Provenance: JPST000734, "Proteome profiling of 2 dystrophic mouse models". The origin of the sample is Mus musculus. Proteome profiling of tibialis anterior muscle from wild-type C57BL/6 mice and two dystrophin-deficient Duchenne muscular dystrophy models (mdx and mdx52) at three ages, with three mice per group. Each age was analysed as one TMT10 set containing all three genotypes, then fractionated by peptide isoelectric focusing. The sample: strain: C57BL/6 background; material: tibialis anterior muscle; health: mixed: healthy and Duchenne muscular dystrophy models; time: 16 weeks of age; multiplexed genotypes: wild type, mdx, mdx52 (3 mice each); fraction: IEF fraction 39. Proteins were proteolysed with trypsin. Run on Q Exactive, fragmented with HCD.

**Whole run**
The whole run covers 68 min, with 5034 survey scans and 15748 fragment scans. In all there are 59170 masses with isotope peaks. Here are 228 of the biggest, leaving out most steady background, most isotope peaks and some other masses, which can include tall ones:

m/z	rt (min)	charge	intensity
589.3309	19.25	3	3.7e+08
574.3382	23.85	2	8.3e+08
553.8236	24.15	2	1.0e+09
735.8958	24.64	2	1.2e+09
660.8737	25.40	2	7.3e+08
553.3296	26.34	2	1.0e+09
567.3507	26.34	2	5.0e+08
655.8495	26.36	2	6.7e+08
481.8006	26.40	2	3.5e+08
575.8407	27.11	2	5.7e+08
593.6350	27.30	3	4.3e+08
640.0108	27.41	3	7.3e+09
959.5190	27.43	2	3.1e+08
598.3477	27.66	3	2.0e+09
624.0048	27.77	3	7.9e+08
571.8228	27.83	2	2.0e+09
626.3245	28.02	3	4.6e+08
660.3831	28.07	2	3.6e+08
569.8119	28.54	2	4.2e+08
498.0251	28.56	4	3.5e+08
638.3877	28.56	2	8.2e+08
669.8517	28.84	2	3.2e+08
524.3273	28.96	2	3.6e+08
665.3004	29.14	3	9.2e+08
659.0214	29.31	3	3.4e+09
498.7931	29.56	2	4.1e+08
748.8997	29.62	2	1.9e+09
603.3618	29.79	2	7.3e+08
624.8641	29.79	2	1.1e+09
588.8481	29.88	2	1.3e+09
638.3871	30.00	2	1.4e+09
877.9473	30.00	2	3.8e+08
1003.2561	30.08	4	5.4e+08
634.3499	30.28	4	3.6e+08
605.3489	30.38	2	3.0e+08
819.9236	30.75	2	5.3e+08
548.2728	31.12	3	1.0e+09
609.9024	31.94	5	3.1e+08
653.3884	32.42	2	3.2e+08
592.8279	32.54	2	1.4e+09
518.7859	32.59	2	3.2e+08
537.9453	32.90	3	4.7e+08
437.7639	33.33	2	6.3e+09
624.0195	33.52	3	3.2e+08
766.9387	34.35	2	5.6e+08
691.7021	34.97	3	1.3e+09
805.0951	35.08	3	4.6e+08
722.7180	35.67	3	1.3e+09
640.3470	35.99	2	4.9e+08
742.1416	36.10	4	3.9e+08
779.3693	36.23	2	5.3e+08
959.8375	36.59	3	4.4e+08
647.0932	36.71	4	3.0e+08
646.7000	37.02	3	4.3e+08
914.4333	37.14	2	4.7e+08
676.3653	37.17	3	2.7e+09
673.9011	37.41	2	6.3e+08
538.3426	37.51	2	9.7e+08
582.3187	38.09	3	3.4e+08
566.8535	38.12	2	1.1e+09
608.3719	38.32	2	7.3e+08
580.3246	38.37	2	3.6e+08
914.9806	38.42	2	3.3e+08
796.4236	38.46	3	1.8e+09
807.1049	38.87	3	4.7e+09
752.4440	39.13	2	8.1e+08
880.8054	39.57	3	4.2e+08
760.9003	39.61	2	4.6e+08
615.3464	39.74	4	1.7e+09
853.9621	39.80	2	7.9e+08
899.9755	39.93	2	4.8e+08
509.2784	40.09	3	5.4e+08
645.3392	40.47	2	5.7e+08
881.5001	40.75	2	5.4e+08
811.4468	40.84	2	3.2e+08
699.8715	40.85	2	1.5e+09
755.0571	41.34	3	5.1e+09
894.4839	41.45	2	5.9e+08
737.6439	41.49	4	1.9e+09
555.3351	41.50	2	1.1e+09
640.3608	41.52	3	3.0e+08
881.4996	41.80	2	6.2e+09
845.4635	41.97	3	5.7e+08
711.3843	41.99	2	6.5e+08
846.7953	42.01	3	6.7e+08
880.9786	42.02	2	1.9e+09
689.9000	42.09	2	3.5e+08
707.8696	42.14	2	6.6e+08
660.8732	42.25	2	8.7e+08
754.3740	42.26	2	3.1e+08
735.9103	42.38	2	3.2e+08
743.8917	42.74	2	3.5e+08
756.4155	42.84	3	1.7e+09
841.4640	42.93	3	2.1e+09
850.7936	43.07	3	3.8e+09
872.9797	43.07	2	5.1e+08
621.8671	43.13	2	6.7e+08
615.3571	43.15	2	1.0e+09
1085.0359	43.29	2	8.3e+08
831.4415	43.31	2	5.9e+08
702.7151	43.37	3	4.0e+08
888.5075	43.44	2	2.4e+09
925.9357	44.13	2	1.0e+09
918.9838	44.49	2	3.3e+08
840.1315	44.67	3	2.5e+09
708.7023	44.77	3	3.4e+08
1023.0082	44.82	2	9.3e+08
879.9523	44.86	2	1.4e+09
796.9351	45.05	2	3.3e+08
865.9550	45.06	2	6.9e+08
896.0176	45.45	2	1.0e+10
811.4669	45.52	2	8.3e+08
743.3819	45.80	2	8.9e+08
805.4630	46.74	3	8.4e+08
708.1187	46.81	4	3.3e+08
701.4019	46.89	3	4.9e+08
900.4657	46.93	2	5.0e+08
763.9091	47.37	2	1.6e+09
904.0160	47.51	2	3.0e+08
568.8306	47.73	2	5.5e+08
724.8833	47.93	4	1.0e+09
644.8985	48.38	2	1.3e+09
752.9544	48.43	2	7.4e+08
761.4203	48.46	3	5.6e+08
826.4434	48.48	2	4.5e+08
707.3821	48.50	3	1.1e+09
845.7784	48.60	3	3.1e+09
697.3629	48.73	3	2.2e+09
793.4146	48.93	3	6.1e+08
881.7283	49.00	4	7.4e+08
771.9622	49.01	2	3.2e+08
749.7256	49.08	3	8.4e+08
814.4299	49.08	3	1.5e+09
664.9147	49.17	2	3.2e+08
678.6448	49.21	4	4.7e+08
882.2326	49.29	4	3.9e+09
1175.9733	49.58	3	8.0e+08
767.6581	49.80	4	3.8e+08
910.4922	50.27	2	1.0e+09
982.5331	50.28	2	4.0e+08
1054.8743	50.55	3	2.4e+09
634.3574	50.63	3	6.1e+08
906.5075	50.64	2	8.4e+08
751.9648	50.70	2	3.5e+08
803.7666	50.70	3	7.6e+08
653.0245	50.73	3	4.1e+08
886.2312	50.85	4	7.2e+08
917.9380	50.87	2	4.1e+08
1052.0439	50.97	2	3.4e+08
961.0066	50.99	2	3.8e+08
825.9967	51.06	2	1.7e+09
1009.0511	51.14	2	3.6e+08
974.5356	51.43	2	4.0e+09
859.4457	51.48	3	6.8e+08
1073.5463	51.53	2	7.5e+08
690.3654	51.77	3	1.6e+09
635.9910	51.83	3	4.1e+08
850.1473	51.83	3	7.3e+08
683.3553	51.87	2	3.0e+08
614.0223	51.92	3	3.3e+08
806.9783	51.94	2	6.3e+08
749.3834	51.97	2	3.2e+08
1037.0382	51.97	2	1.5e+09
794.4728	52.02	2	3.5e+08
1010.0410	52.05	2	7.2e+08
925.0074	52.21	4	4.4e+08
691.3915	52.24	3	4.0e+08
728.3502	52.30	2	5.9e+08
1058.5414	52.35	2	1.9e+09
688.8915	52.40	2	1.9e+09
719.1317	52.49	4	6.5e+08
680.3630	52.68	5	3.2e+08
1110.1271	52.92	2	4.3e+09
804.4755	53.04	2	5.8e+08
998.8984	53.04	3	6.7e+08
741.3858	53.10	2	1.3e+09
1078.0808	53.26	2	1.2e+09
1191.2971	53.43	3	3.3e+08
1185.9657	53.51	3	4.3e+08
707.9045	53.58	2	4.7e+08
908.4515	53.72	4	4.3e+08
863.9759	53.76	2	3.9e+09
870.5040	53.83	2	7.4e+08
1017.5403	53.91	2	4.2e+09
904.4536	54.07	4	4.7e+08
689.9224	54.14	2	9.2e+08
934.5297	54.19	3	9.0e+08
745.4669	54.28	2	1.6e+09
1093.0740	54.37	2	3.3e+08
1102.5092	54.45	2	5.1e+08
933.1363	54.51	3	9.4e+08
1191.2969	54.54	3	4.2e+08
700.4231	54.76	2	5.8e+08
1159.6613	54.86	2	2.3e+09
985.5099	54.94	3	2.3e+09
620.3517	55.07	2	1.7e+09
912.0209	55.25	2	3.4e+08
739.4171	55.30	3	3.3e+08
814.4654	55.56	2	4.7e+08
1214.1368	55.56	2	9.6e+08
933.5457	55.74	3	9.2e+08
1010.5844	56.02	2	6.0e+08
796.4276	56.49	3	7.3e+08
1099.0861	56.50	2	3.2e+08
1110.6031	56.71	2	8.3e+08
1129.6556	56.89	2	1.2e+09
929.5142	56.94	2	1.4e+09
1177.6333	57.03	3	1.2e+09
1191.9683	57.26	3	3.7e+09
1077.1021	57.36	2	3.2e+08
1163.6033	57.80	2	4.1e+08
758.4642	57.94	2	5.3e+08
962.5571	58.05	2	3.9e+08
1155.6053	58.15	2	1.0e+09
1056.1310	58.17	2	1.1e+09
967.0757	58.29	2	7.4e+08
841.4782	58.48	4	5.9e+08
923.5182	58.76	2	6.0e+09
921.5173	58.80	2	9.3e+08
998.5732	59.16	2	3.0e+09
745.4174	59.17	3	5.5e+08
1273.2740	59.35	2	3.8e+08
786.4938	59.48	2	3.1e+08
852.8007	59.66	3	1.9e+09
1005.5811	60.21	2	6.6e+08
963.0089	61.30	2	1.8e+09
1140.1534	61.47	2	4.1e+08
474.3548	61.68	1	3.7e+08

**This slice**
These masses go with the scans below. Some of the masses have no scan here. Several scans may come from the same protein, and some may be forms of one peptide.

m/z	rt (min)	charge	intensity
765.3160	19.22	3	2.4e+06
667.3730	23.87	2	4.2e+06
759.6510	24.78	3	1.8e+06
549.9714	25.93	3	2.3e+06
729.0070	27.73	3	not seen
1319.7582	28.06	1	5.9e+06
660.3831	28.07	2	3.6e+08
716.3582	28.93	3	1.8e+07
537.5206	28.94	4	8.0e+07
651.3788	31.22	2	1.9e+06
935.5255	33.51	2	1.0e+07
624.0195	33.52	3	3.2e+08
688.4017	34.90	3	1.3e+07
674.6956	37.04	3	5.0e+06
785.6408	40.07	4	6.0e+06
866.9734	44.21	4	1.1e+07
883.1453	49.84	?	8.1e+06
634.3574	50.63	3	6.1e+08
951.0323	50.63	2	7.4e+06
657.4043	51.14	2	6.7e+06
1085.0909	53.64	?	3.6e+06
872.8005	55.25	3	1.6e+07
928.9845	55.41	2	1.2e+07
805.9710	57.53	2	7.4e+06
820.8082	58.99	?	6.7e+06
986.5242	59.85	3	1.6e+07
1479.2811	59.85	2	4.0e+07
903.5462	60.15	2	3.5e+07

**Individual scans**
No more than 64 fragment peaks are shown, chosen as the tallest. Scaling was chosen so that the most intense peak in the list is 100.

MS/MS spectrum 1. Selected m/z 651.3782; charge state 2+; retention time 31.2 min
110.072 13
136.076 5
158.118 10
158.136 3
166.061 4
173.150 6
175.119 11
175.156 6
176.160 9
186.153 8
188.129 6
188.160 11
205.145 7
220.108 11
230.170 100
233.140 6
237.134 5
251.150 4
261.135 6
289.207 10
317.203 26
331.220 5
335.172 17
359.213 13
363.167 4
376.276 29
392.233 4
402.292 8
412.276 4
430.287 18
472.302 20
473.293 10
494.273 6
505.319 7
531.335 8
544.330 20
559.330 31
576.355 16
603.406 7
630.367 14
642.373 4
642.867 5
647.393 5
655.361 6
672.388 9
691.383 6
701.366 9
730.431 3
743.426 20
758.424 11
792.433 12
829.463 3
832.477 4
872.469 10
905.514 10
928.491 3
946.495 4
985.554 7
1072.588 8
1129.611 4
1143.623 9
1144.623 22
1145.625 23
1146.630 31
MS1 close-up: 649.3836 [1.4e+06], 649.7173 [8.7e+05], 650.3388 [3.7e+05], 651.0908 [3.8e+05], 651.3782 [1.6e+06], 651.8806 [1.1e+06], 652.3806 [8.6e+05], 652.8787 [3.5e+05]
Plausible peptides:
- [TMT6plex]-SLEAQAD[Dehydrated]K[TMT6plex] [0.90]
Source protein: Tropomyosin beta chain (Tpm2, P58774)
Peaks accounted for: 376.28 -> y1, 473.29 -> y2, 544.33 -> y3, 672.39 -> y4, 743.43 -> y5, 872.47 -> y6, 985.55 -> y7, 317.20 -> b1, 430.29 -> b2, 559.33 -> b3, 630.37 -> b4, 758.42 -> b5, 829.46 -> b6, 655.36 -> y4-NH3, 412.28 -> b2-H2O, 289.21 -> a1, 402.29 -> a2, 531.34 -> a3, 730.43 -> a5, 642.37 -> precursor-H2O++, 642.87 -> precursor-NH3++, 230.17 -> tag ion

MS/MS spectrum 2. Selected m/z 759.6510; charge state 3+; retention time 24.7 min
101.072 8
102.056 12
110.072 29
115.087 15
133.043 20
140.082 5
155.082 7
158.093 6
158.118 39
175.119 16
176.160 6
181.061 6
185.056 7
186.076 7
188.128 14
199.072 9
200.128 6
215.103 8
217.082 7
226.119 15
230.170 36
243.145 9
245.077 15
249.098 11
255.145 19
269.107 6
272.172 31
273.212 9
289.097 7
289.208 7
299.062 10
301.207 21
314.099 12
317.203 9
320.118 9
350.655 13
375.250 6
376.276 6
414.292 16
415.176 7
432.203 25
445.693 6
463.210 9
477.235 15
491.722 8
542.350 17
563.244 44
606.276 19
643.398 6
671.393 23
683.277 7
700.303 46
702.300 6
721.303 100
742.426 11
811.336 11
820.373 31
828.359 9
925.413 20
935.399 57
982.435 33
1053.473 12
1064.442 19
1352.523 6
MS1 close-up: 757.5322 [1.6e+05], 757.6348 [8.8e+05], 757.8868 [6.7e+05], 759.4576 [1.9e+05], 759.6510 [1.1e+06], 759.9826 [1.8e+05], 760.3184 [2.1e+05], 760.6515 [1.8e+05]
Plausible peptides:
- [TMT6plex]-SC[Carbamidomethyl]EDVDEC[Carbamidomethyl]AGPQHMC[Carbamidomethyl]PR [0.99]
Source protein: Fibulin-7 (Fbln7, Q501P1)
Peaks accounted for: 175.12 -> y1, 272.17 -> y2, 432.20 -> y3, 563.24 -> y4, 700.30 -> y5, 350.66 -> y5++, 828.36 -> y6, 925.41 -> y7, 463.21 -> y7++, 982.44 -> y8, 491.72 -> y8++, 1053.47 -> y9, 317.20 -> b1, 477.24 -> b2, 606.28 -> b3, 721.30 -> b4, 820.37 -> b5, 935.40 -> b6, 1064.44 -> b7, 1352.52 -> b10, 158.09 -> y1-NH3, 255.15 -> y2-NH3, 415.18 -> y3-NH3, 683.28 -> y5-NH3, 811.34 -> y6-NH3, 289.21 -> a1, 155.08 -> internal-GP, 215.10 -> internal-DV, 217.08 -> internal-ED-CO, 226.12 -> internal-PQ, 245.08 -> internal-ED, 269.11 -> internal-HM, 289.10 -> internal-C[Carbamidomethyl]AG, 101.07 -> imm Q, 102.06 -> imm E, 110.07 -> imm H, 133.04 -> imm C(cam), 230.17 -> tag ion

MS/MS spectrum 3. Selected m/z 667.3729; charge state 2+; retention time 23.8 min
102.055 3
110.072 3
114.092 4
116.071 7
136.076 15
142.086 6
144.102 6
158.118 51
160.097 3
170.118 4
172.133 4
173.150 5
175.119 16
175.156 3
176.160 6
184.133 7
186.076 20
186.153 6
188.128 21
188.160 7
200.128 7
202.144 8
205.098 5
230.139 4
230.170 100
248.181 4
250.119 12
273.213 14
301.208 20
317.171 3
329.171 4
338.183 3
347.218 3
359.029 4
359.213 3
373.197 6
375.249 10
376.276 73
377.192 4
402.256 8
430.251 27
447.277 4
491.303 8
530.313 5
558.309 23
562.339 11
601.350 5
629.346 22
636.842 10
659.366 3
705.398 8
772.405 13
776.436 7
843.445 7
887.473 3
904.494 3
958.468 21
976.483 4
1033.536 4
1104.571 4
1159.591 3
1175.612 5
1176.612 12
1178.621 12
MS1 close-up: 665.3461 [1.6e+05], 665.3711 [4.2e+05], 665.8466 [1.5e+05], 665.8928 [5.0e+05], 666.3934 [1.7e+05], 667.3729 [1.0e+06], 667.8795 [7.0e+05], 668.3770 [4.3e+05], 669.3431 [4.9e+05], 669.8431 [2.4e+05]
Plausible peptides:
- [TMT6plex]-AEQAE[Methyl]ADK[TMT6plex] [0.90]
Source protein: Tropomyosin beta chain (Tpm2, P58774) (or a close relative)
Peaks accounted for: 376.28 -> y1, 491.30 -> y2, 562.34 -> y3, 705.40 -> y4, 776.44 -> y5, 904.49 -> y6, 1033.54 -> y7, 301.21 -> b1, 430.25 -> b2, 558.31 -> b3, 629.35 -> b4, 772.41 -> b5, 843.45 -> b6, 958.47 -> b7, 887.47 -> y6-NH3, 273.21 -> a1, 402.26 -> a2, 530.31 -> a3, 601.35 -> a4, 102.06 -> imm E, 230.17 -> tag ion

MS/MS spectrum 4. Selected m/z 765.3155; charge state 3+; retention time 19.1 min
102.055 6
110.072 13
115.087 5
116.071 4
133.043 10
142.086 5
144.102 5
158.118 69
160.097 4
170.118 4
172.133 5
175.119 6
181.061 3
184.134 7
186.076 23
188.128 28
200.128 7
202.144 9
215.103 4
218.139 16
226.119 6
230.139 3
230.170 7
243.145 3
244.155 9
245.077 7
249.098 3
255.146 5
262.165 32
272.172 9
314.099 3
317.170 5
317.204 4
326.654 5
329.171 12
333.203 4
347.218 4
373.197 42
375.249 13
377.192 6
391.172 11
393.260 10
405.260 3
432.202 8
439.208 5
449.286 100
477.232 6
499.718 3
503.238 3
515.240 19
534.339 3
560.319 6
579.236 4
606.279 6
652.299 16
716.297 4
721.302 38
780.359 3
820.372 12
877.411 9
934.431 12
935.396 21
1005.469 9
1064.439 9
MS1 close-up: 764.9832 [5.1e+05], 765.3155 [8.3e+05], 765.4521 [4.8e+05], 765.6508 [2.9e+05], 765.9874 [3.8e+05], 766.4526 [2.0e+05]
Plausible peptides:
- [TMT6plex]-SC[Carbamidomethyl]EDVDEC[Carbamidomethyl]AGPQHM[Oxidation]C[Carbamidomethyl]PR as its M+1 isotope [0.98]
Source protein: Fibulin-7 (Fbln7, Q501P1)
Peaks accounted for: 175.12 -> y1, 272.17 -> y2, 432.20 -> y3, 579.24 -> y4, 716.30 -> y5, 499.72 -> y8++, 317.20 -> b1, 477.23 -> b2, 606.28 -> b3, 721.30 -> b4, 820.37 -> b5, 935.40 -> b6, 1064.44 -> b7, 255.15 -> y2-NH3, 515.24 -> y4-CH4SO, 652.30 -> y5-CH4SO, 780.36 -> y6-CH4SO, 877.41 -> y7-CH4SO, 934.43 -> y8-CH4SO, 1005.47 -> y9-CH4SO, 226.12 -> internal-AGP, 102.06 -> imm E, 110.07 -> imm H, 133.04 -> imm C(cam), 230.17 -> tag ion

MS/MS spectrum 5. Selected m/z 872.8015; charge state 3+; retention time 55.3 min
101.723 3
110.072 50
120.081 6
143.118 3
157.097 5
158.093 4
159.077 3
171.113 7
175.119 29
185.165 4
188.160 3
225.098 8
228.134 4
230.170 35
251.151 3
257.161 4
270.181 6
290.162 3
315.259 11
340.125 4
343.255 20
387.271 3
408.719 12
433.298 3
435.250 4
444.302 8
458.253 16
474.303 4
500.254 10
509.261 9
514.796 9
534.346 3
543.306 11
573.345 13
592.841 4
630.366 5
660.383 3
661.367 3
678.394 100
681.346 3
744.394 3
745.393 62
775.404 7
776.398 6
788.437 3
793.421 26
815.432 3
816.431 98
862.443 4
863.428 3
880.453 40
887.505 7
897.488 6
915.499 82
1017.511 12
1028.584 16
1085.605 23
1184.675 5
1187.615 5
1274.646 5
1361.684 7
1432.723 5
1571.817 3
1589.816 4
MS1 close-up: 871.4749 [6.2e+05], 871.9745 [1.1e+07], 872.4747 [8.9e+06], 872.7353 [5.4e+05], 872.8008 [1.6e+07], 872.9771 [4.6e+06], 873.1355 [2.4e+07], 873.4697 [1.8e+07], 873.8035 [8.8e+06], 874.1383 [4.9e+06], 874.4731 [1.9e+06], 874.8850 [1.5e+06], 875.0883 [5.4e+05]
Plausible peptides:
- [TMT6plex]-ITEGDAVIGVASSGLHSN[Deamidated]GFSLVR [0.99]
Source protein: Trifunctional purine biosynthetic protein adenosine-3 (Gart, Q64737)
Peaks accounted for: 175.12 -> y1, 387.27 -> y3, 474.30 -> y4, 678.39 -> y6, 793.42 -> y7, 880.45 -> y8, 1017.51 -> y9, 509.26 -> y9++, 1187.62 -> y11, 1274.65 -> y12, 1361.68 -> y13, 681.35 -> y13++, 1432.72 -> y14, 343.26 -> b1, 444.30 -> b2, 573.35 -> b3, 630.37 -> b4, 745.39 -> b5, 816.43 -> b6, 915.50 -> b7, 1028.58 -> b8, 1085.61 -> b9, 1184.68 -> b10, 158.09 -> y1-NH3, 257.16 -> y2-NH3, 660.38 -> y6-H2O, 661.37 -> y6-NH3, 775.40 -> y7-H2O, 776.40 -> y7-NH3, 862.44 -> y8-H2O, 863.43 -> y8-NH3, 500.25 -> y9-H2O++, 897.49 -> b7-H2O, 315.26 -> a1, 788.44 -> a6, 887.51 -> a7, 143.12 -> internal-AV-CO, 157.10 -> internal-GV, 159.08 -> internal-AS, 171.11 -> internal-AV, 225.10 -> internal-HS, 228.13 -> internal-GVA, 251.15 -> internal-LH, 270.18 -> internal-VIG, 340.13 -> internal-HSN[Deamidated], 110.07 -> imm H, 120.08 -> imm F, 230.17 -> tag ion

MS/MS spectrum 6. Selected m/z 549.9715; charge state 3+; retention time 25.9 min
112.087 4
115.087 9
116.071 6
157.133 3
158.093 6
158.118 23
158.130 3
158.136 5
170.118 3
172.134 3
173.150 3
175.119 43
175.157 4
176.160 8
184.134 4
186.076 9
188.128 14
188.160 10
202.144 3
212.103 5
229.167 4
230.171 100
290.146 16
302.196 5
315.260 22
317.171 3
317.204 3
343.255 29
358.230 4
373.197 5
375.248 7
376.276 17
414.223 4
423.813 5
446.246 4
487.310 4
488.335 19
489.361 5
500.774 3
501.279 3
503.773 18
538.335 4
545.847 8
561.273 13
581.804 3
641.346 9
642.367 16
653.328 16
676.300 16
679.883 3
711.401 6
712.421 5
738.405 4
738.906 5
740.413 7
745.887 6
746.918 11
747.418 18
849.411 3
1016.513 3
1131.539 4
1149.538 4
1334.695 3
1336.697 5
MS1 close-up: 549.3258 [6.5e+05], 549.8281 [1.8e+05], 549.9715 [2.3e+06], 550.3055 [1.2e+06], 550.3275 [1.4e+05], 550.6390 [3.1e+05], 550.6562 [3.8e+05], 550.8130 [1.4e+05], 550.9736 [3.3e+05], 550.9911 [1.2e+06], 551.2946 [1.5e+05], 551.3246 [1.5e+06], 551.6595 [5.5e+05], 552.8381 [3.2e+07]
Plausible peptides:
- [TMT6plex]-LPSDTEK[TMT6plex]EDR [0.90]
Source protein: Reticulon-4 (Rtn4, Q99P72)
Peaks accounted for: 175.12 -> y1, 290.15 -> y2, 503.77 -> y6++, 653.33 -> y9++, 343.26 -> b1, 642.37 -> b4, 679.88 -> b8++, 158.09 -> y1-NH3, 315.26 -> a1, 112.09 -> imm R-NH3, 230.17 -> tag ion

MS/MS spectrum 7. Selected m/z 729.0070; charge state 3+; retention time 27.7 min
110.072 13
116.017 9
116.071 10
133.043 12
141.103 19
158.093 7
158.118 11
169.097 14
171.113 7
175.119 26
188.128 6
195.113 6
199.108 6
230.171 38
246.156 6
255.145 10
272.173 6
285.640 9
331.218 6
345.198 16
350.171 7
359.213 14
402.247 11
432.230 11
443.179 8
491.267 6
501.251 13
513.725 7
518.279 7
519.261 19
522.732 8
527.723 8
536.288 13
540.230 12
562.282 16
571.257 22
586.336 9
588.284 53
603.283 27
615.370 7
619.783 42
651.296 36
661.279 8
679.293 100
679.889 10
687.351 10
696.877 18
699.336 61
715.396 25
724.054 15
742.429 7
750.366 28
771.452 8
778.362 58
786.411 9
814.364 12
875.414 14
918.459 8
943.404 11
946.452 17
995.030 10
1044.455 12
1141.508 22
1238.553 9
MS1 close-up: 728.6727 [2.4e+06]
Plausible peptides:
- [TMT6plex]-DSSC[Carbamidomethyl]VPAPPTEDHC[Carbamidomethyl]GVAR as its M+1 isotope [0.99]
Source protein: Consortin (Cnst, Q8CBC4)
Peaks accounted for: 175.12 -> y1, 246.16 -> y2, 402.25 -> y4, 562.28 -> y5, 699.34 -> y6, 350.17 -> y6++, 814.36 -> y7, 943.40 -> y8, 1044.46 -> y9, 522.73 -> y9++, 1141.51 -> y10, 571.26 -> y10++, 1238.55 -> y11, 619.78 -> y11++, 345.20 -> b1, 432.23 -> b2, 519.26 -> b3, 679.29 -> b4, 778.36 -> b5, 875.41 -> b6, 946.45 -> b7, 158.09 -> y1-NH3, 513.73 -> y9-H2O++, 501.25 -> b3-H2O, 661.28 -> b4-H2O, 491.27 -> a3, 651.30 -> a4, 750.37 -> a5, 918.46 -> a7, 141.10 -> internal-PA-CO, 169.10 -> internal-PA, 171.11 -> internal-VA, 195.11 -> internal-PP, 199.11 -> internal-PT, 443.18 -> internal-PTED, 540.23 -> internal-PPTED, 110.07 -> imm H, 133.04 -> imm C(cam), 230.17 -> tag ion

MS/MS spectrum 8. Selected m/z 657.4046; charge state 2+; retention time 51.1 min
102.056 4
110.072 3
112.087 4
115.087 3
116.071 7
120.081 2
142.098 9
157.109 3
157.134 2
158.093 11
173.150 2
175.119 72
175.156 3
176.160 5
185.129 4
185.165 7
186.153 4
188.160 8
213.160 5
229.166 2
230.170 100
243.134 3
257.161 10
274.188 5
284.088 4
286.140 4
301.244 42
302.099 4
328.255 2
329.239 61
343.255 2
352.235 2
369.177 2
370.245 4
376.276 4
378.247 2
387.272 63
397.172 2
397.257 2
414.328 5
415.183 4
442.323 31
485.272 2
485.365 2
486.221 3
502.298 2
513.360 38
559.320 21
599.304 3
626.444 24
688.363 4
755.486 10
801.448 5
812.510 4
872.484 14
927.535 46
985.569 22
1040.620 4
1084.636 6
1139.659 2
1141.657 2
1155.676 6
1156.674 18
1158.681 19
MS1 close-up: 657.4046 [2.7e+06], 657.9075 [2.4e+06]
Plausible peptides:
- [TMT6plex]-VIALEGDIVR [0.99]
Source protein: Mitochondrial inner membrane protease subunit 2 (Immp2l, Q8BPT6)
Peaks accounted for: 175.12 -> y1, 274.19 -> y2, 387.27 -> y3, 502.30 -> y4, 559.32 -> y5, 688.36 -> y6, 801.45 -> y7, 872.48 -> y8, 985.57 -> y9, 329.24 -> b1, 442.32 -> b2, 513.36 -> b3, 626.44 -> b4, 755.49 -> b5, 812.51 -> b6, 927.54 -> b7, 1040.62 -> b8, 157.11 -> y1-H2O, 158.09 -> y1-NH3, 257.16 -> y2-NH3, 370.25 -> y3-NH3, 485.27 -> y4-NH3, 301.24 -> a1, 414.33 -> a2, 485.37 -> a3, 157.13 -> internal-IA-CO, 185.13 -> internal-IA, 185.17 -> internal-IV-CO, 213.16 -> internal-IV, 243.13 -> internal-LE, 284.09 -> internal-EGD-H2O, 286.14 -> internal-GDI, 302.10 -> internal-EGD, 415.18 -> internal-LEGD, 102.06 -> imm E, 112.09 -> imm R-NH3, 230.17 -> tag ion

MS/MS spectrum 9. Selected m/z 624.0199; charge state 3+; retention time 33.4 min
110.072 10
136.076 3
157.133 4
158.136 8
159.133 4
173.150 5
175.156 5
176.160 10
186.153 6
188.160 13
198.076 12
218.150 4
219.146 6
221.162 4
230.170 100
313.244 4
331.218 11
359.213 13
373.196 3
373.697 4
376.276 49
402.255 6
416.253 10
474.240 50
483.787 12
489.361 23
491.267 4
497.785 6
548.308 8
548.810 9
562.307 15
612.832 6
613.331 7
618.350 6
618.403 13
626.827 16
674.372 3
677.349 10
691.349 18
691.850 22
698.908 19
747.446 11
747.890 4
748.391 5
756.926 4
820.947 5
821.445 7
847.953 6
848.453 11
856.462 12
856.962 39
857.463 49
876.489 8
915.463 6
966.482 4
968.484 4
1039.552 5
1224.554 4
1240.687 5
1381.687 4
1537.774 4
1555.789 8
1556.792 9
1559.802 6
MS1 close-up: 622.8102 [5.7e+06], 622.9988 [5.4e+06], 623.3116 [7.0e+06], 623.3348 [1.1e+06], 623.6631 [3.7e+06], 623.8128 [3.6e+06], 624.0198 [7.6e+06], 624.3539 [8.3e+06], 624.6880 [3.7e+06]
Plausible peptides:
- [TMT6plex]-EDK[TMT6plex]YEEEIK[TMT6plex] [0.99]
Source protein: Tropomyosin beta chain (Tpm2, P58774) (or a close relative)
Peaks accounted for: 376.28 -> y1, 489.36 -> y2, 618.40 -> y3, 747.45 -> y4, 876.49 -> y5, 1039.55 -> y6, 698.91 -> y7++, 359.21 -> b1, 474.24 -> b2, 416.25 -> b3++, 497.79 -> b4++, 562.31 -> b5++, 626.83 -> b6++, 1381.69 -> b7, 691.35 -> b7++, 747.89 -> b8++, 331.22 -> a1, 618.35 -> precursor-NH3+++, 136.08 -> imm Y, 230.17 -> tag ion, 691.85 -> b7++ isotope, 748.39 -> b8++ isotope

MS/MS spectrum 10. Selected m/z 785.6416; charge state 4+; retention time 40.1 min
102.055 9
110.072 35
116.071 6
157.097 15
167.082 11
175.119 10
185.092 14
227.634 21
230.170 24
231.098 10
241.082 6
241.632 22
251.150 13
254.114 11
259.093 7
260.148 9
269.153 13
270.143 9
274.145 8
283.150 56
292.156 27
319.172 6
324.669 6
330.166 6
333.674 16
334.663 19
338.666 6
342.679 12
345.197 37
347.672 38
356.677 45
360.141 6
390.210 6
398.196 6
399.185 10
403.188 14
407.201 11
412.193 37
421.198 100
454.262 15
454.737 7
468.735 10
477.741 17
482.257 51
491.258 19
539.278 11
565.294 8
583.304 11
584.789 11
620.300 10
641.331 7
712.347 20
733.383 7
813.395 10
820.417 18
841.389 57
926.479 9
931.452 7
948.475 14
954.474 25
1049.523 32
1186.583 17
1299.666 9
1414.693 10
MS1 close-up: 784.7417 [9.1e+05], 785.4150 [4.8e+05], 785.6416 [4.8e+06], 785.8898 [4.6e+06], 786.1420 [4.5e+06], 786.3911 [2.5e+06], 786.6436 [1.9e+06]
Plausible peptides:
- [TMT6plex]-DHTEELPSSTNATLDLHTQSLETAGSR [0.99]
Source protein: Consortin (Cnst, Q8CBC4)
Peaks accounted for: 175.12 -> y1, 319.17 -> y3, 390.21 -> y4, 491.26 -> y5, 620.30 -> y6, 733.38 -> y7, 820.42 -> y8, 948.48 -> y9, 1049.52 -> y10, 1186.58 -> y11, 1299.67 -> y12, 1414.69 -> y13, 345.20 -> b1, 482.26 -> b2, 241.63 -> b2++, 583.30 -> b3, 292.16 -> b3++, 712.35 -> b4, 356.68 -> b4++, 841.39 -> b5, 421.20 -> b5++, 954.47 -> b6, 477.74 -> b6++, 931.45 -> y9-NH3, 584.79 -> y11-H2O++, 641.33 -> y12-H2O++, 565.29 -> b3-H2O, 283.15 -> b3-H2O++, 347.67 -> b4-H2O++, 412.19 -> b5-H2O++, 468.74 -> b6-H2O++, 454.26 -> a2, 813.40 -> a5, 926.48 -> a6, 157.10 -> internal-PS-CO, 167.08 -> internal-PS-H2O, 185.09 -> internal-PS, 231.10 -> internal-TE, 241.08 -> internal-EE-H2O, 251.15 -> internal-LH, 259.09 -> internal-EE, 330.17 -> internal-TLD, 360.14 -> internal-TEE, 102.06 -> imm E, 110.07 -> imm H, 230.17 -> tag ion

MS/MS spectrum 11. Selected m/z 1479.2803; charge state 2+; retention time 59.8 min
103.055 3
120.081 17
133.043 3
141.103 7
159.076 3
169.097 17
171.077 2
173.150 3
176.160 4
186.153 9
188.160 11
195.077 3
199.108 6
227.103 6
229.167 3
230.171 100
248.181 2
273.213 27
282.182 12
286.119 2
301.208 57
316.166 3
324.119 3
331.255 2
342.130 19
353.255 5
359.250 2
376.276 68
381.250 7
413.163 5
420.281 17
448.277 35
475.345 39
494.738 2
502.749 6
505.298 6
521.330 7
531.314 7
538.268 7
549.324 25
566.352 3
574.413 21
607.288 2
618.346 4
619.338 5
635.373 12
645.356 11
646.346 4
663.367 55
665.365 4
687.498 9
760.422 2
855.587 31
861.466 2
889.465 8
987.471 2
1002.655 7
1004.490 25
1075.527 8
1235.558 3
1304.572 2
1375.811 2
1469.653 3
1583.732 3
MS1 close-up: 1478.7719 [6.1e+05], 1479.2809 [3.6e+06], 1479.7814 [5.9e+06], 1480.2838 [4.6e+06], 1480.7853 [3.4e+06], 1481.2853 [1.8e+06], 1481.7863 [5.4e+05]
Plausible peptides:
- [TMT6plex]-AFTNPEDAC[Carbamidomethyl]SFITSANFPALVVK[TMT6plex] [0.99]
Source protein: Trifunctional purine biosynthetic protein adenosine-3 (Gart, Q64737)
Peaks accounted for: 376.28 -> y1, 475.35 -> y2, 574.41 -> y3, 687.50 -> y4, 855.59 -> y6, 1002.66 -> y7, 1375.81 -> y11, 301.21 -> b1, 448.28 -> b2, 549.32 -> b3, 663.37 -> b4, 760.42 -> b5, 889.47 -> b6, 1004.49 -> b7, 1075.53 -> b8, 1235.56 -> b9, 1469.65 -> b11, 359.25 -> y1-NH3, 531.31 -> b3-H2O, 645.36 -> b4-H2O, 646.35 -> b4-NH3, 987.47 -> b7-NH3, 1304.57 -> b10-H2O, 273.21 -> a1, 420.28 -> a2, 521.33 -> a3, 635.37 -> a4, 861.47 -> a6, 141.10 -> internal-PA-CO, 159.08 -> internal-SA, 169.10 -> internal-PA, 199.11 -> internal-PE-CO, 227.10 -> internal-PE, 282.18 -> internal-PAL, 316.17 -> internal-FPA, 324.12 -> internal-PED-H2O, 342.13 -> internal-PED, 381.25 -> internal-PALV, 120.08 -> imm F, 133.04 -> imm C(cam), 230.17 -> tag ion

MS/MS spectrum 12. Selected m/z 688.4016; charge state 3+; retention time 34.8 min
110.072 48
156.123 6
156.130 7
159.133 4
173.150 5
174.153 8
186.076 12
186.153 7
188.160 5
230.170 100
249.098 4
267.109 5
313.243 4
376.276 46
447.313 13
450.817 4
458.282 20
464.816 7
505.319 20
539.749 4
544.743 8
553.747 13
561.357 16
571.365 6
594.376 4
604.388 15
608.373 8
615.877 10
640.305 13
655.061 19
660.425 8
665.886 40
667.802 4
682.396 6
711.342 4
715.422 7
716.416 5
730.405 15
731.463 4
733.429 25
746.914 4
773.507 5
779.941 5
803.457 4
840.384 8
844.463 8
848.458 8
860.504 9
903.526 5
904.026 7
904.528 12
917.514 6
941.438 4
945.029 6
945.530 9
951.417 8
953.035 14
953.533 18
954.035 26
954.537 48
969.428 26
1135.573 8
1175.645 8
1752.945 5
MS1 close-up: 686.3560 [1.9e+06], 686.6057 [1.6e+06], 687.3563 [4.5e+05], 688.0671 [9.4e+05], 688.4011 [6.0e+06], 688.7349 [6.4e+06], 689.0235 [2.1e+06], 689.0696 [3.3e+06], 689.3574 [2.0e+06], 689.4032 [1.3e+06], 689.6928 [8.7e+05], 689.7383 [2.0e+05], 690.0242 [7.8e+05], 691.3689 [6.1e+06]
Plausible peptides:
- [TMT6plex]-K[Succinyl]LK[TMT6plex]GTEDEVEK[TMT6plex] [0.90]
Source protein: Tropomyosin beta chain (Tpm2, P58774)
Peaks accounted for: 376.28 -> y1, 505.32 -> y2, 604.39 -> y3, 733.43 -> y4, 848.46 -> y5, 1135.57 -> y8, 746.91 -> y9++, 803.46 -> y10++, 458.28 -> b1, 571.37 -> b2, 464.82 -> b3++, 608.37 -> b6++, 665.89 -> b7++, 730.41 -> b8++, 779.94 -> b9++, 844.46 -> b10++, 715.42 -> y4-H2O, 682.40 -> precursor-H2O+++, 230.17 -> tag ion

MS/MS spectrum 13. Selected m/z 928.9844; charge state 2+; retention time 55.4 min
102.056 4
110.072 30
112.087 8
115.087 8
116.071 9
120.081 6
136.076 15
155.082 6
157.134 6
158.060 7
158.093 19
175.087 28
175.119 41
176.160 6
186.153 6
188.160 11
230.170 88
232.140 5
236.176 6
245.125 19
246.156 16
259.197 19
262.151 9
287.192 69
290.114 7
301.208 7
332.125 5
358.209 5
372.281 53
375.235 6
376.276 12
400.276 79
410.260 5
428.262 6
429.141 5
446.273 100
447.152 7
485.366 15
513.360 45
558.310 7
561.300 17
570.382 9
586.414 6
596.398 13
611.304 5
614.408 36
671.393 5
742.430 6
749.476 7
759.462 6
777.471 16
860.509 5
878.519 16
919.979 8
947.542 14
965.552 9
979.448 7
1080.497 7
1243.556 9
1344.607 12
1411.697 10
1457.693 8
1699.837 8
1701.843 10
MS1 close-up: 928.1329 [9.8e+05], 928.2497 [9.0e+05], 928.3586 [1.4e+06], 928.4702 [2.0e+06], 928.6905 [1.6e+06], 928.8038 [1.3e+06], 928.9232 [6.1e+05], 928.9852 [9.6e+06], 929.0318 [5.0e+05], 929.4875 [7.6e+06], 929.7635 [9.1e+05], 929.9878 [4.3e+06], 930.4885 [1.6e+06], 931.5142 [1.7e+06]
Plausible peptides:
- [TMT6plex]-GLLTYTSW[Oxidation]EDALSR [0.75]
Source protein: NADH-ubiquinone oxidoreductase 75 kDa subunit, mitochondrial (Ndufs1, Q91VD9), if the peptide is right
Peaks accounted for: 175.12 -> y1, 262.15 -> y2, 375.24 -> y3, 446.27 -> y4, 561.30 -> y5, 979.45 -> y8, 1080.50 -> y9, 1243.56 -> y10, 1344.61 -> y11, 1457.69 -> y12, 287.19 -> b1, 400.28 -> b2, 513.36 -> b3, 614.41 -> b4, 777.47 -> b5, 878.52 -> b6, 965.55 -> b7, 1411.70 -> b10, 158.09 -> y1-NH3, 245.13 -> y2-NH3, 358.21 -> y3-NH3, 428.26 -> y4-H2O, 596.40 -> b4-H2O, 759.46 -> b5-H2O, 860.51 -> b6-H2O, 947.54 -> b7-H2O, 259.20 -> a1, 372.28 -> a2, 485.37 -> a3, 586.41 -> a4, 749.48 -> a5, 919.98 -> precursor-H2O++, 290.11 -> internal-SW[Oxidation], 332.13 -> internal-W[Oxidation]E, 429.14 -> internal-W[Oxidation]ED-H2O, 447.15 -> internal-W[Oxidation]ED, 102.06 -> imm E, 112.09 -> imm R-NH3, 136.08 -> imm Y, 230.17 -> tag ion

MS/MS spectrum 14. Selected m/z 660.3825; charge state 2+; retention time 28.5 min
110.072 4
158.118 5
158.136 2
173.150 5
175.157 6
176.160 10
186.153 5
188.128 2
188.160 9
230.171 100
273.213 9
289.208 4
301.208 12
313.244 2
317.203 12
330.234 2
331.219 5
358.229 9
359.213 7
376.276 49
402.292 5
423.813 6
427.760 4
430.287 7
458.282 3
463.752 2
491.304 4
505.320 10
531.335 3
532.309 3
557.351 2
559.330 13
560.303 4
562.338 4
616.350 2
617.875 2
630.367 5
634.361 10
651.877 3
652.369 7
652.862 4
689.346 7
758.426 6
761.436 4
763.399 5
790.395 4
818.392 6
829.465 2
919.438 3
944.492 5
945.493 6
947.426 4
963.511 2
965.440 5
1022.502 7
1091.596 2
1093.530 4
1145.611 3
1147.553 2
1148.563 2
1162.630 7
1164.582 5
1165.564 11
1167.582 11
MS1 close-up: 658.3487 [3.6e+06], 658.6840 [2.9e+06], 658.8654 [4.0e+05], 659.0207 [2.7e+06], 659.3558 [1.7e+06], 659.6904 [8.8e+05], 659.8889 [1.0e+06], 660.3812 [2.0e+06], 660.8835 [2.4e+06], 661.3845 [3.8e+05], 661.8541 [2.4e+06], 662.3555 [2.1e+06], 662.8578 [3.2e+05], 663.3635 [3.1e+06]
Compared with scan 1, this peptide measures about 18.01 Da heavier. The peaks in common include scan 1's b1, b2, b3, b4, b5, b6 and y1. Shifted by that mass: scan 1's y2 to 491.30, y3 to 562.34, y5 to 761.44.
Plausible peptides:
- [TMT6plex]-SLEAQADK[TMT6plex] [0.99]
Source protein: Tropomyosin beta chain (Tpm2, P58774)
Peaks accounted for: 376.28 -> y1, 491.30 -> y2, 562.34 -> y3, 761.44 -> y5, 317.20 -> b1, 430.29 -> b2, 559.33 -> b3, 630.37 -> b4, 758.43 -> b5, 829.47 -> b6, 944.49 -> b7, 289.21 -> a1, 402.29 -> a2, 531.34 -> a3, 230.17 -> tag ion

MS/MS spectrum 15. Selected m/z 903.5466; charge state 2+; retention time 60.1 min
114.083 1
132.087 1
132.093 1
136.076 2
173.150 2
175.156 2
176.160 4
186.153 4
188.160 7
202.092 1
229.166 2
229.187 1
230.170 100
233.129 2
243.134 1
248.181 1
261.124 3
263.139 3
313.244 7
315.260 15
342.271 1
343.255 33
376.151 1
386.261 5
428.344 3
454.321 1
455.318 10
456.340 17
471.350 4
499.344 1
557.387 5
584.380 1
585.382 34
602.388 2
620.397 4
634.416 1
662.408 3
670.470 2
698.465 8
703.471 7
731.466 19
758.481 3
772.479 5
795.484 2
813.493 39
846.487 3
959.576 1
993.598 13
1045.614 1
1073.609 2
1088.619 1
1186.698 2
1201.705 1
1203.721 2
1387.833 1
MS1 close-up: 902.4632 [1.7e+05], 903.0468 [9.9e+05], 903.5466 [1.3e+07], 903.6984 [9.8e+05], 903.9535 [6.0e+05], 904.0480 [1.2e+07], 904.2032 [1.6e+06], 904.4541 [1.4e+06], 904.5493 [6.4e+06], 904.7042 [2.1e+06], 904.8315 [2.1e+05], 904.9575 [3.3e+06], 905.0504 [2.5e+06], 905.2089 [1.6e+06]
Plausible peptides:
- [TMT6plex]-LLEIDPYLK[TMT6plex]PF [0.99]
Source protein: 1,4-alpha-glucan-branching enzyme (Gbe1, Q9D6Y9)
Peaks accounted for: 263.14 -> y2, 620.40 -> y3, 993.60 -> y6, 343.26 -> b1, 456.34 -> b2, 585.38 -> b3, 698.47 -> b4, 813.49 -> b5, 1073.61 -> b7, 1186.70 -> b8, 772.48 -> b9++, 602.39 -> y3-H2O, 795.48 -> b5-H2O, 315.26 -> a1, 428.34 -> a2, 557.39 -> a3, 670.47 -> a4, 1045.61 -> a7, 233.13 -> internal-PY-CO, 243.13 -> internal-LE, 261.12 -> internal-PY, 376.15 -> internal-DPY, 455.32 -> internal-K[TMT6plex]P, 471.35 -> internal-LK[TMT6plex], 634.42 -> internal-YLK[TMT6plex], 731.47 -> internal-PYLK[TMT6plex], 136.08 -> imm Y, 230.17 -> tag ion

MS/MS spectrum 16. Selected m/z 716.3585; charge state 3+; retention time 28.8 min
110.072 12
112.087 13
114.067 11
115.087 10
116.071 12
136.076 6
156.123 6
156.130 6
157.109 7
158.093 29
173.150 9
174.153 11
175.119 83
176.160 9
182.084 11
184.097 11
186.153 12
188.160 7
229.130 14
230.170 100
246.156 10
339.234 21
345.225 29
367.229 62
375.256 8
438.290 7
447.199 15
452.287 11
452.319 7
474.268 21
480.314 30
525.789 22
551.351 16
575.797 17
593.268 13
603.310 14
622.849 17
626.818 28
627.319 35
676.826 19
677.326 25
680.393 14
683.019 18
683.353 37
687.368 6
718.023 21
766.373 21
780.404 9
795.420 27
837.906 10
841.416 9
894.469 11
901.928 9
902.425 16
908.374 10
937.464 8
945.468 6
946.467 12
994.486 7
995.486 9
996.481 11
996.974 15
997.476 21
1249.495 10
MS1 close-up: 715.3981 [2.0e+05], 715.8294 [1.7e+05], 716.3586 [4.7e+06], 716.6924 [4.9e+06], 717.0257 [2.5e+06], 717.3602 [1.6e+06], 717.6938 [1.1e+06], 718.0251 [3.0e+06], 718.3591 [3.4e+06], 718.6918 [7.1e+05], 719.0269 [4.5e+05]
Plausible peptides:
- [TMT6plex]-HIAEDSDRK[Succinyl]YEEVAR [0.90]
Source protein: Tropomyosin beta chain (Tpm2, P58774)
Peaks accounted for: 175.12 -> y1, 246.16 -> y2, 345.23 -> y3, 474.27 -> y4, 603.31 -> y5, 766.37 -> y6, 994.49 -> y7, 575.80 -> y8++, 676.83 -> y10++, 367.23 -> b1, 480.31 -> b2, 551.35 -> b3, 680.39 -> b4, 795.42 -> b5, 997.48 -> b7, 901.93 -> b12++, 157.11 -> y1-H2O, 158.09 -> y1-NH3, 229.13 -> y2-NH3, 339.23 -> a1, 452.32 -> a2, 677.33 -> internal-RK[Succinyl]YE, 110.07 -> imm H, 112.09 -> imm R-NH3, 136.08 -> imm Y, 230.17 -> tag ion, 902.43 -> b12++ isotope

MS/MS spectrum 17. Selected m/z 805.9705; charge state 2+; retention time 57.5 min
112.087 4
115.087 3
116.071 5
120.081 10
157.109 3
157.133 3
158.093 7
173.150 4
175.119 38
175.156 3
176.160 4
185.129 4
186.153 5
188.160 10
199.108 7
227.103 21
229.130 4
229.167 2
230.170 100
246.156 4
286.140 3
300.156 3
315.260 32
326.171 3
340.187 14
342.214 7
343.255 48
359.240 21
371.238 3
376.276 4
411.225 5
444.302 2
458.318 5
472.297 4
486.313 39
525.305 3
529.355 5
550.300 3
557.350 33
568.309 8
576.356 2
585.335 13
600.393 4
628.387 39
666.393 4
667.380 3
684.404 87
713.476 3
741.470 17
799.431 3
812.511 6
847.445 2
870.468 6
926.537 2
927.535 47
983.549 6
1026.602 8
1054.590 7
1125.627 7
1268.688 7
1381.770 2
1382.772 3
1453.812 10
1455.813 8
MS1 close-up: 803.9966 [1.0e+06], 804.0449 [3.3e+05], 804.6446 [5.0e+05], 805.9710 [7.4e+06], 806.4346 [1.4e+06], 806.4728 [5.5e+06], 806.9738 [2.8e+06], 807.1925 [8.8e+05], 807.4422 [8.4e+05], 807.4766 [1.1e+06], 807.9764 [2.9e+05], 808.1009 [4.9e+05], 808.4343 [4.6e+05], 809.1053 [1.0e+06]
Plausible peptides:
- [TMT6plex]-LE[Methyl]AALADVPELAR [0.90]
Source protein: 1,4-alpha-glucan-branching enzyme (Gbe1, Q9D6Y9)
Peaks accounted for: 175.12 -> y1, 246.16 -> y2, 359.24 -> y3, 585.34 -> y5, 684.40 -> y6, 799.43 -> y7, 870.47 -> y8, 983.55 -> y9, 1054.59 -> y10, 1125.63 -> y11, 1268.69 -> y12, 343.26 -> b1, 486.31 -> b2, 557.35 -> b3, 628.39 -> b4, 741.47 -> b5, 812.51 -> b6, 927.54 -> b7, 1026.60 -> b8, 157.11 -> y1-H2O, 158.09 -> y1-NH3, 229.13 -> y2-NH3, 342.21 -> y3-NH3, 568.31 -> y5-NH3, 666.39 -> y6-H2O, 667.38 -> y6-NH3, 315.26 -> a1, 458.32 -> a2, 529.36 -> a3, 600.39 -> a4, 713.48 -> a5, 157.13 -> internal-AL-CO, 185.13 -> internal-AL, 199.11 -> internal-PE-CO, 227.10 -> internal-PE, 286.14 -> internal-E[Methyl]AA, 300.16 -> internal-LAD, 326.17 -> internal-VPE, 340.19 -> internal-PEL, 411.23 -> internal-PELA, 112.09 -> imm R-NH3, 230.17 -> tag ion

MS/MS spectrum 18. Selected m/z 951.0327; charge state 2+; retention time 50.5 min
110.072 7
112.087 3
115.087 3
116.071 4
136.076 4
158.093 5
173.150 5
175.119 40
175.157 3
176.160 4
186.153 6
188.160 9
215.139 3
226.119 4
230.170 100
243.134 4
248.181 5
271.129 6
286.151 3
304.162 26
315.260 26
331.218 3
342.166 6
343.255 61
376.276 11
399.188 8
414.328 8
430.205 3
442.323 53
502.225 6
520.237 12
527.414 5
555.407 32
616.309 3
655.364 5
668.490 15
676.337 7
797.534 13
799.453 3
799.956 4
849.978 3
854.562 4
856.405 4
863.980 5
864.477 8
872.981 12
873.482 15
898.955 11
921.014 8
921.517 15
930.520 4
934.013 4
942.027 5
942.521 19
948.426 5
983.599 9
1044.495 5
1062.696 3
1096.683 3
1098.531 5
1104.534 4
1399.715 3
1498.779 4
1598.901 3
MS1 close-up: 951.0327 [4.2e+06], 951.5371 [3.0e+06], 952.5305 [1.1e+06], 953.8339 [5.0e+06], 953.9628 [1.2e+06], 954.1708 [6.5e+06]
Plausible peptides:
- [TMT6plex]-LVILEGELERSEER [0.99]
Source protein: Tropomyosin beta chain (Tpm2, P58774)
Peaks accounted for: 175.12 -> y1, 304.16 -> y2, 520.24 -> y4, 676.34 -> y5, 1104.53 -> y9, 343.26 -> b1, 442.32 -> b2, 555.41 -> b3, 668.49 -> b4, 797.53 -> b5, 854.56 -> b6, 983.60 -> b7, 1096.68 -> b8, 799.45 -> b12++, 863.98 -> b13++, 158.09 -> y1-NH3, 286.15 -> y2-H2O, 502.23 -> y4-H2O, 315.26 -> a1, 414.33 -> a2, 527.41 -> a3, 942.03 -> precursor-H2O++, 942.52 -> precursor-NH3++, 215.14 -> internal-LE-CO, 243.13 -> internal-LE, 112.09 -> imm R-NH3, 230.17 -> tag ion, 799.96 -> b12++ isotope, 864.48 -> b13++ isotope

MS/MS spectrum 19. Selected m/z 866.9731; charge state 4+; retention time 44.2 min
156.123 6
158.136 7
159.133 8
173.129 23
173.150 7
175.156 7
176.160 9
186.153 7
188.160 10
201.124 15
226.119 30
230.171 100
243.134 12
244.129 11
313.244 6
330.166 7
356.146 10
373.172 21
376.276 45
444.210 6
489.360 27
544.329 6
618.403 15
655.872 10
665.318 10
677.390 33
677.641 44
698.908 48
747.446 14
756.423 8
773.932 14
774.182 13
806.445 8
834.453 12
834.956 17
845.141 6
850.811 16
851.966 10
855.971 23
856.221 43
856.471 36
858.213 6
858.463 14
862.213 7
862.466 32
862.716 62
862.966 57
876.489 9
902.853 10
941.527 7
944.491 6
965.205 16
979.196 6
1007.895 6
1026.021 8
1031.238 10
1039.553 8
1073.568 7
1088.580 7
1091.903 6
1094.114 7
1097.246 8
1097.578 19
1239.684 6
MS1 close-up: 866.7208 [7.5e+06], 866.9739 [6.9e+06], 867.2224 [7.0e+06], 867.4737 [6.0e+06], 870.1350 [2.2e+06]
Plausible peptides: no confident match

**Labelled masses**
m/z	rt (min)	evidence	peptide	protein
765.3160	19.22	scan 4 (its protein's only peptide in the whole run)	[TMT6plex]-SC[Carbamidomethyl]EDVDEC[Carbamidomethyl]AGPQHM[Oxidation]C[Carbamidomethyl]PR as its M+1 isotope	Fbln7 (rests on one peptide)
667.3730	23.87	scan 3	[TMT6plex]-AEQAE[Methyl]ADK[TMT6plex]	Tpm2 (or a close relative)
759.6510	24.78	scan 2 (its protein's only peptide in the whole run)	[TMT6plex]-SC[Carbamidomethyl]EDVDEC[Carbamidomethyl]AGPQHMC[Carbamidomethyl]PR	Fbln7 (rests on one peptide)
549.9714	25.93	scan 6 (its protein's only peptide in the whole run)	[TMT6plex]-LPSDTEK[TMT6plex]EDR	Rtn4 (rests on one peptide)
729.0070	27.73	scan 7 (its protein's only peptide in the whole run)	[TMT6plex]-DSSC[Carbamidomethyl]VPAPPTEDHC[Carbamidomethyl]GVAR as its M+1 isotope	Cnst (rests on one peptide)
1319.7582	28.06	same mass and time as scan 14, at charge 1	[TMT6plex]-SLEAQADK[TMT6plex]	Tpm2
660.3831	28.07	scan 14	[TMT6plex]-SLEAQADK[TMT6plex]	Tpm2
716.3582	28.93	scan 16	[TMT6plex]-HIAEDSDRK[Succinyl]YEEVAR	Tpm2
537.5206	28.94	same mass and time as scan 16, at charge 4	[TMT6plex]-HIAEDSDRK[Succinyl]YEEVAR	Tpm2
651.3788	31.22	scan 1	[TMT6plex]-SLEAQAD[Dehydrated]K[TMT6plex]	Tpm2
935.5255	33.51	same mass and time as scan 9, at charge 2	[TMT6plex]-EDK[TMT6plex]YEEEIK[TMT6plex]	Tpm2 (or a close relative)
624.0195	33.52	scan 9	[TMT6plex]-EDK[TMT6plex]YEEEIK[TMT6plex]	Tpm2 (or a close relative)
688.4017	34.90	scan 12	[TMT6plex]-K[Succinyl]LK[TMT6plex]GTEDEVEK[TMT6plex]	Tpm2
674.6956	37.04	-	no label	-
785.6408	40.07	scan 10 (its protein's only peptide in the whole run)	[TMT6plex]-DHTEELPSSTNATLDLHTQSLETAGSR	Cnst (rests on one peptide)
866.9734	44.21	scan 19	no label	-
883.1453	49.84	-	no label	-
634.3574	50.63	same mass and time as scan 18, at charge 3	[TMT6plex]-LVILEGELERSEER	Tpm2
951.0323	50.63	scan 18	[TMT6plex]-LVILEGELERSEER	Tpm2
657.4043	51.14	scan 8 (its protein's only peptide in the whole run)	[TMT6plex]-VIALEGDIVR	Immp2l (rests on one peptide)
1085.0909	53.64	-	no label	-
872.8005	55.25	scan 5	[TMT6plex]-ITEGDAVIGVASSGLHSN[Deamidated]GFSLVR	Gart
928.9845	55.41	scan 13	[TMT6plex]-GLLTYTSW[Oxidation]EDALSR (uncertain)	Ndufs1, if the peptide is right
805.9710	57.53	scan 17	[TMT6plex]-LE[Methyl]AALADVPELAR	Gbe1
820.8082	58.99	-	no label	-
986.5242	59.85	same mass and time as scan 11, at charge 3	[TMT6plex]-AFTNPEDAC[Carbamidomethyl]SFITSANFPALVVK[TMT6plex]	Gart
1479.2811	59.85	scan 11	[TMT6plex]-AFTNPEDAC[Carbamidomethyl]SFITSANFPALVVK[TMT6plex]	Gart
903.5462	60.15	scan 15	[TMT6plex]-LLEIDPYLK[TMT6plex]PF	Gbe1

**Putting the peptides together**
- Scans 1, 3, 9, 12, 14, 16 and 18: 6 peptides of Tropomyosin beta chain (Tpm2, P58774). These scans cover residues 22-29, 49-59, 153-167, 169-182, 206-213 and 218-226 of its 284 residues. 2 of the peptides could also come from a close relative.
- Scans 5 and 11: 2 peptides of Trifunctional purine biosynthetic protein adenosine-3 (Gart, Q64737). These scans cover residues 126-148 and 605-628 of its 1010 residues.
- Scans 7 and 10: 2 peptides of Consortin (Cnst, Q8CBC4). These scans cover residues 349-375 and 387-404 of its 711 residues.
- Scans 15 and 17: 2 peptides of 1,4-alpha-glucan-branching enzyme (Gbe1, Q9D6Y9). These scans cover residues 18-41 of its 702 residues.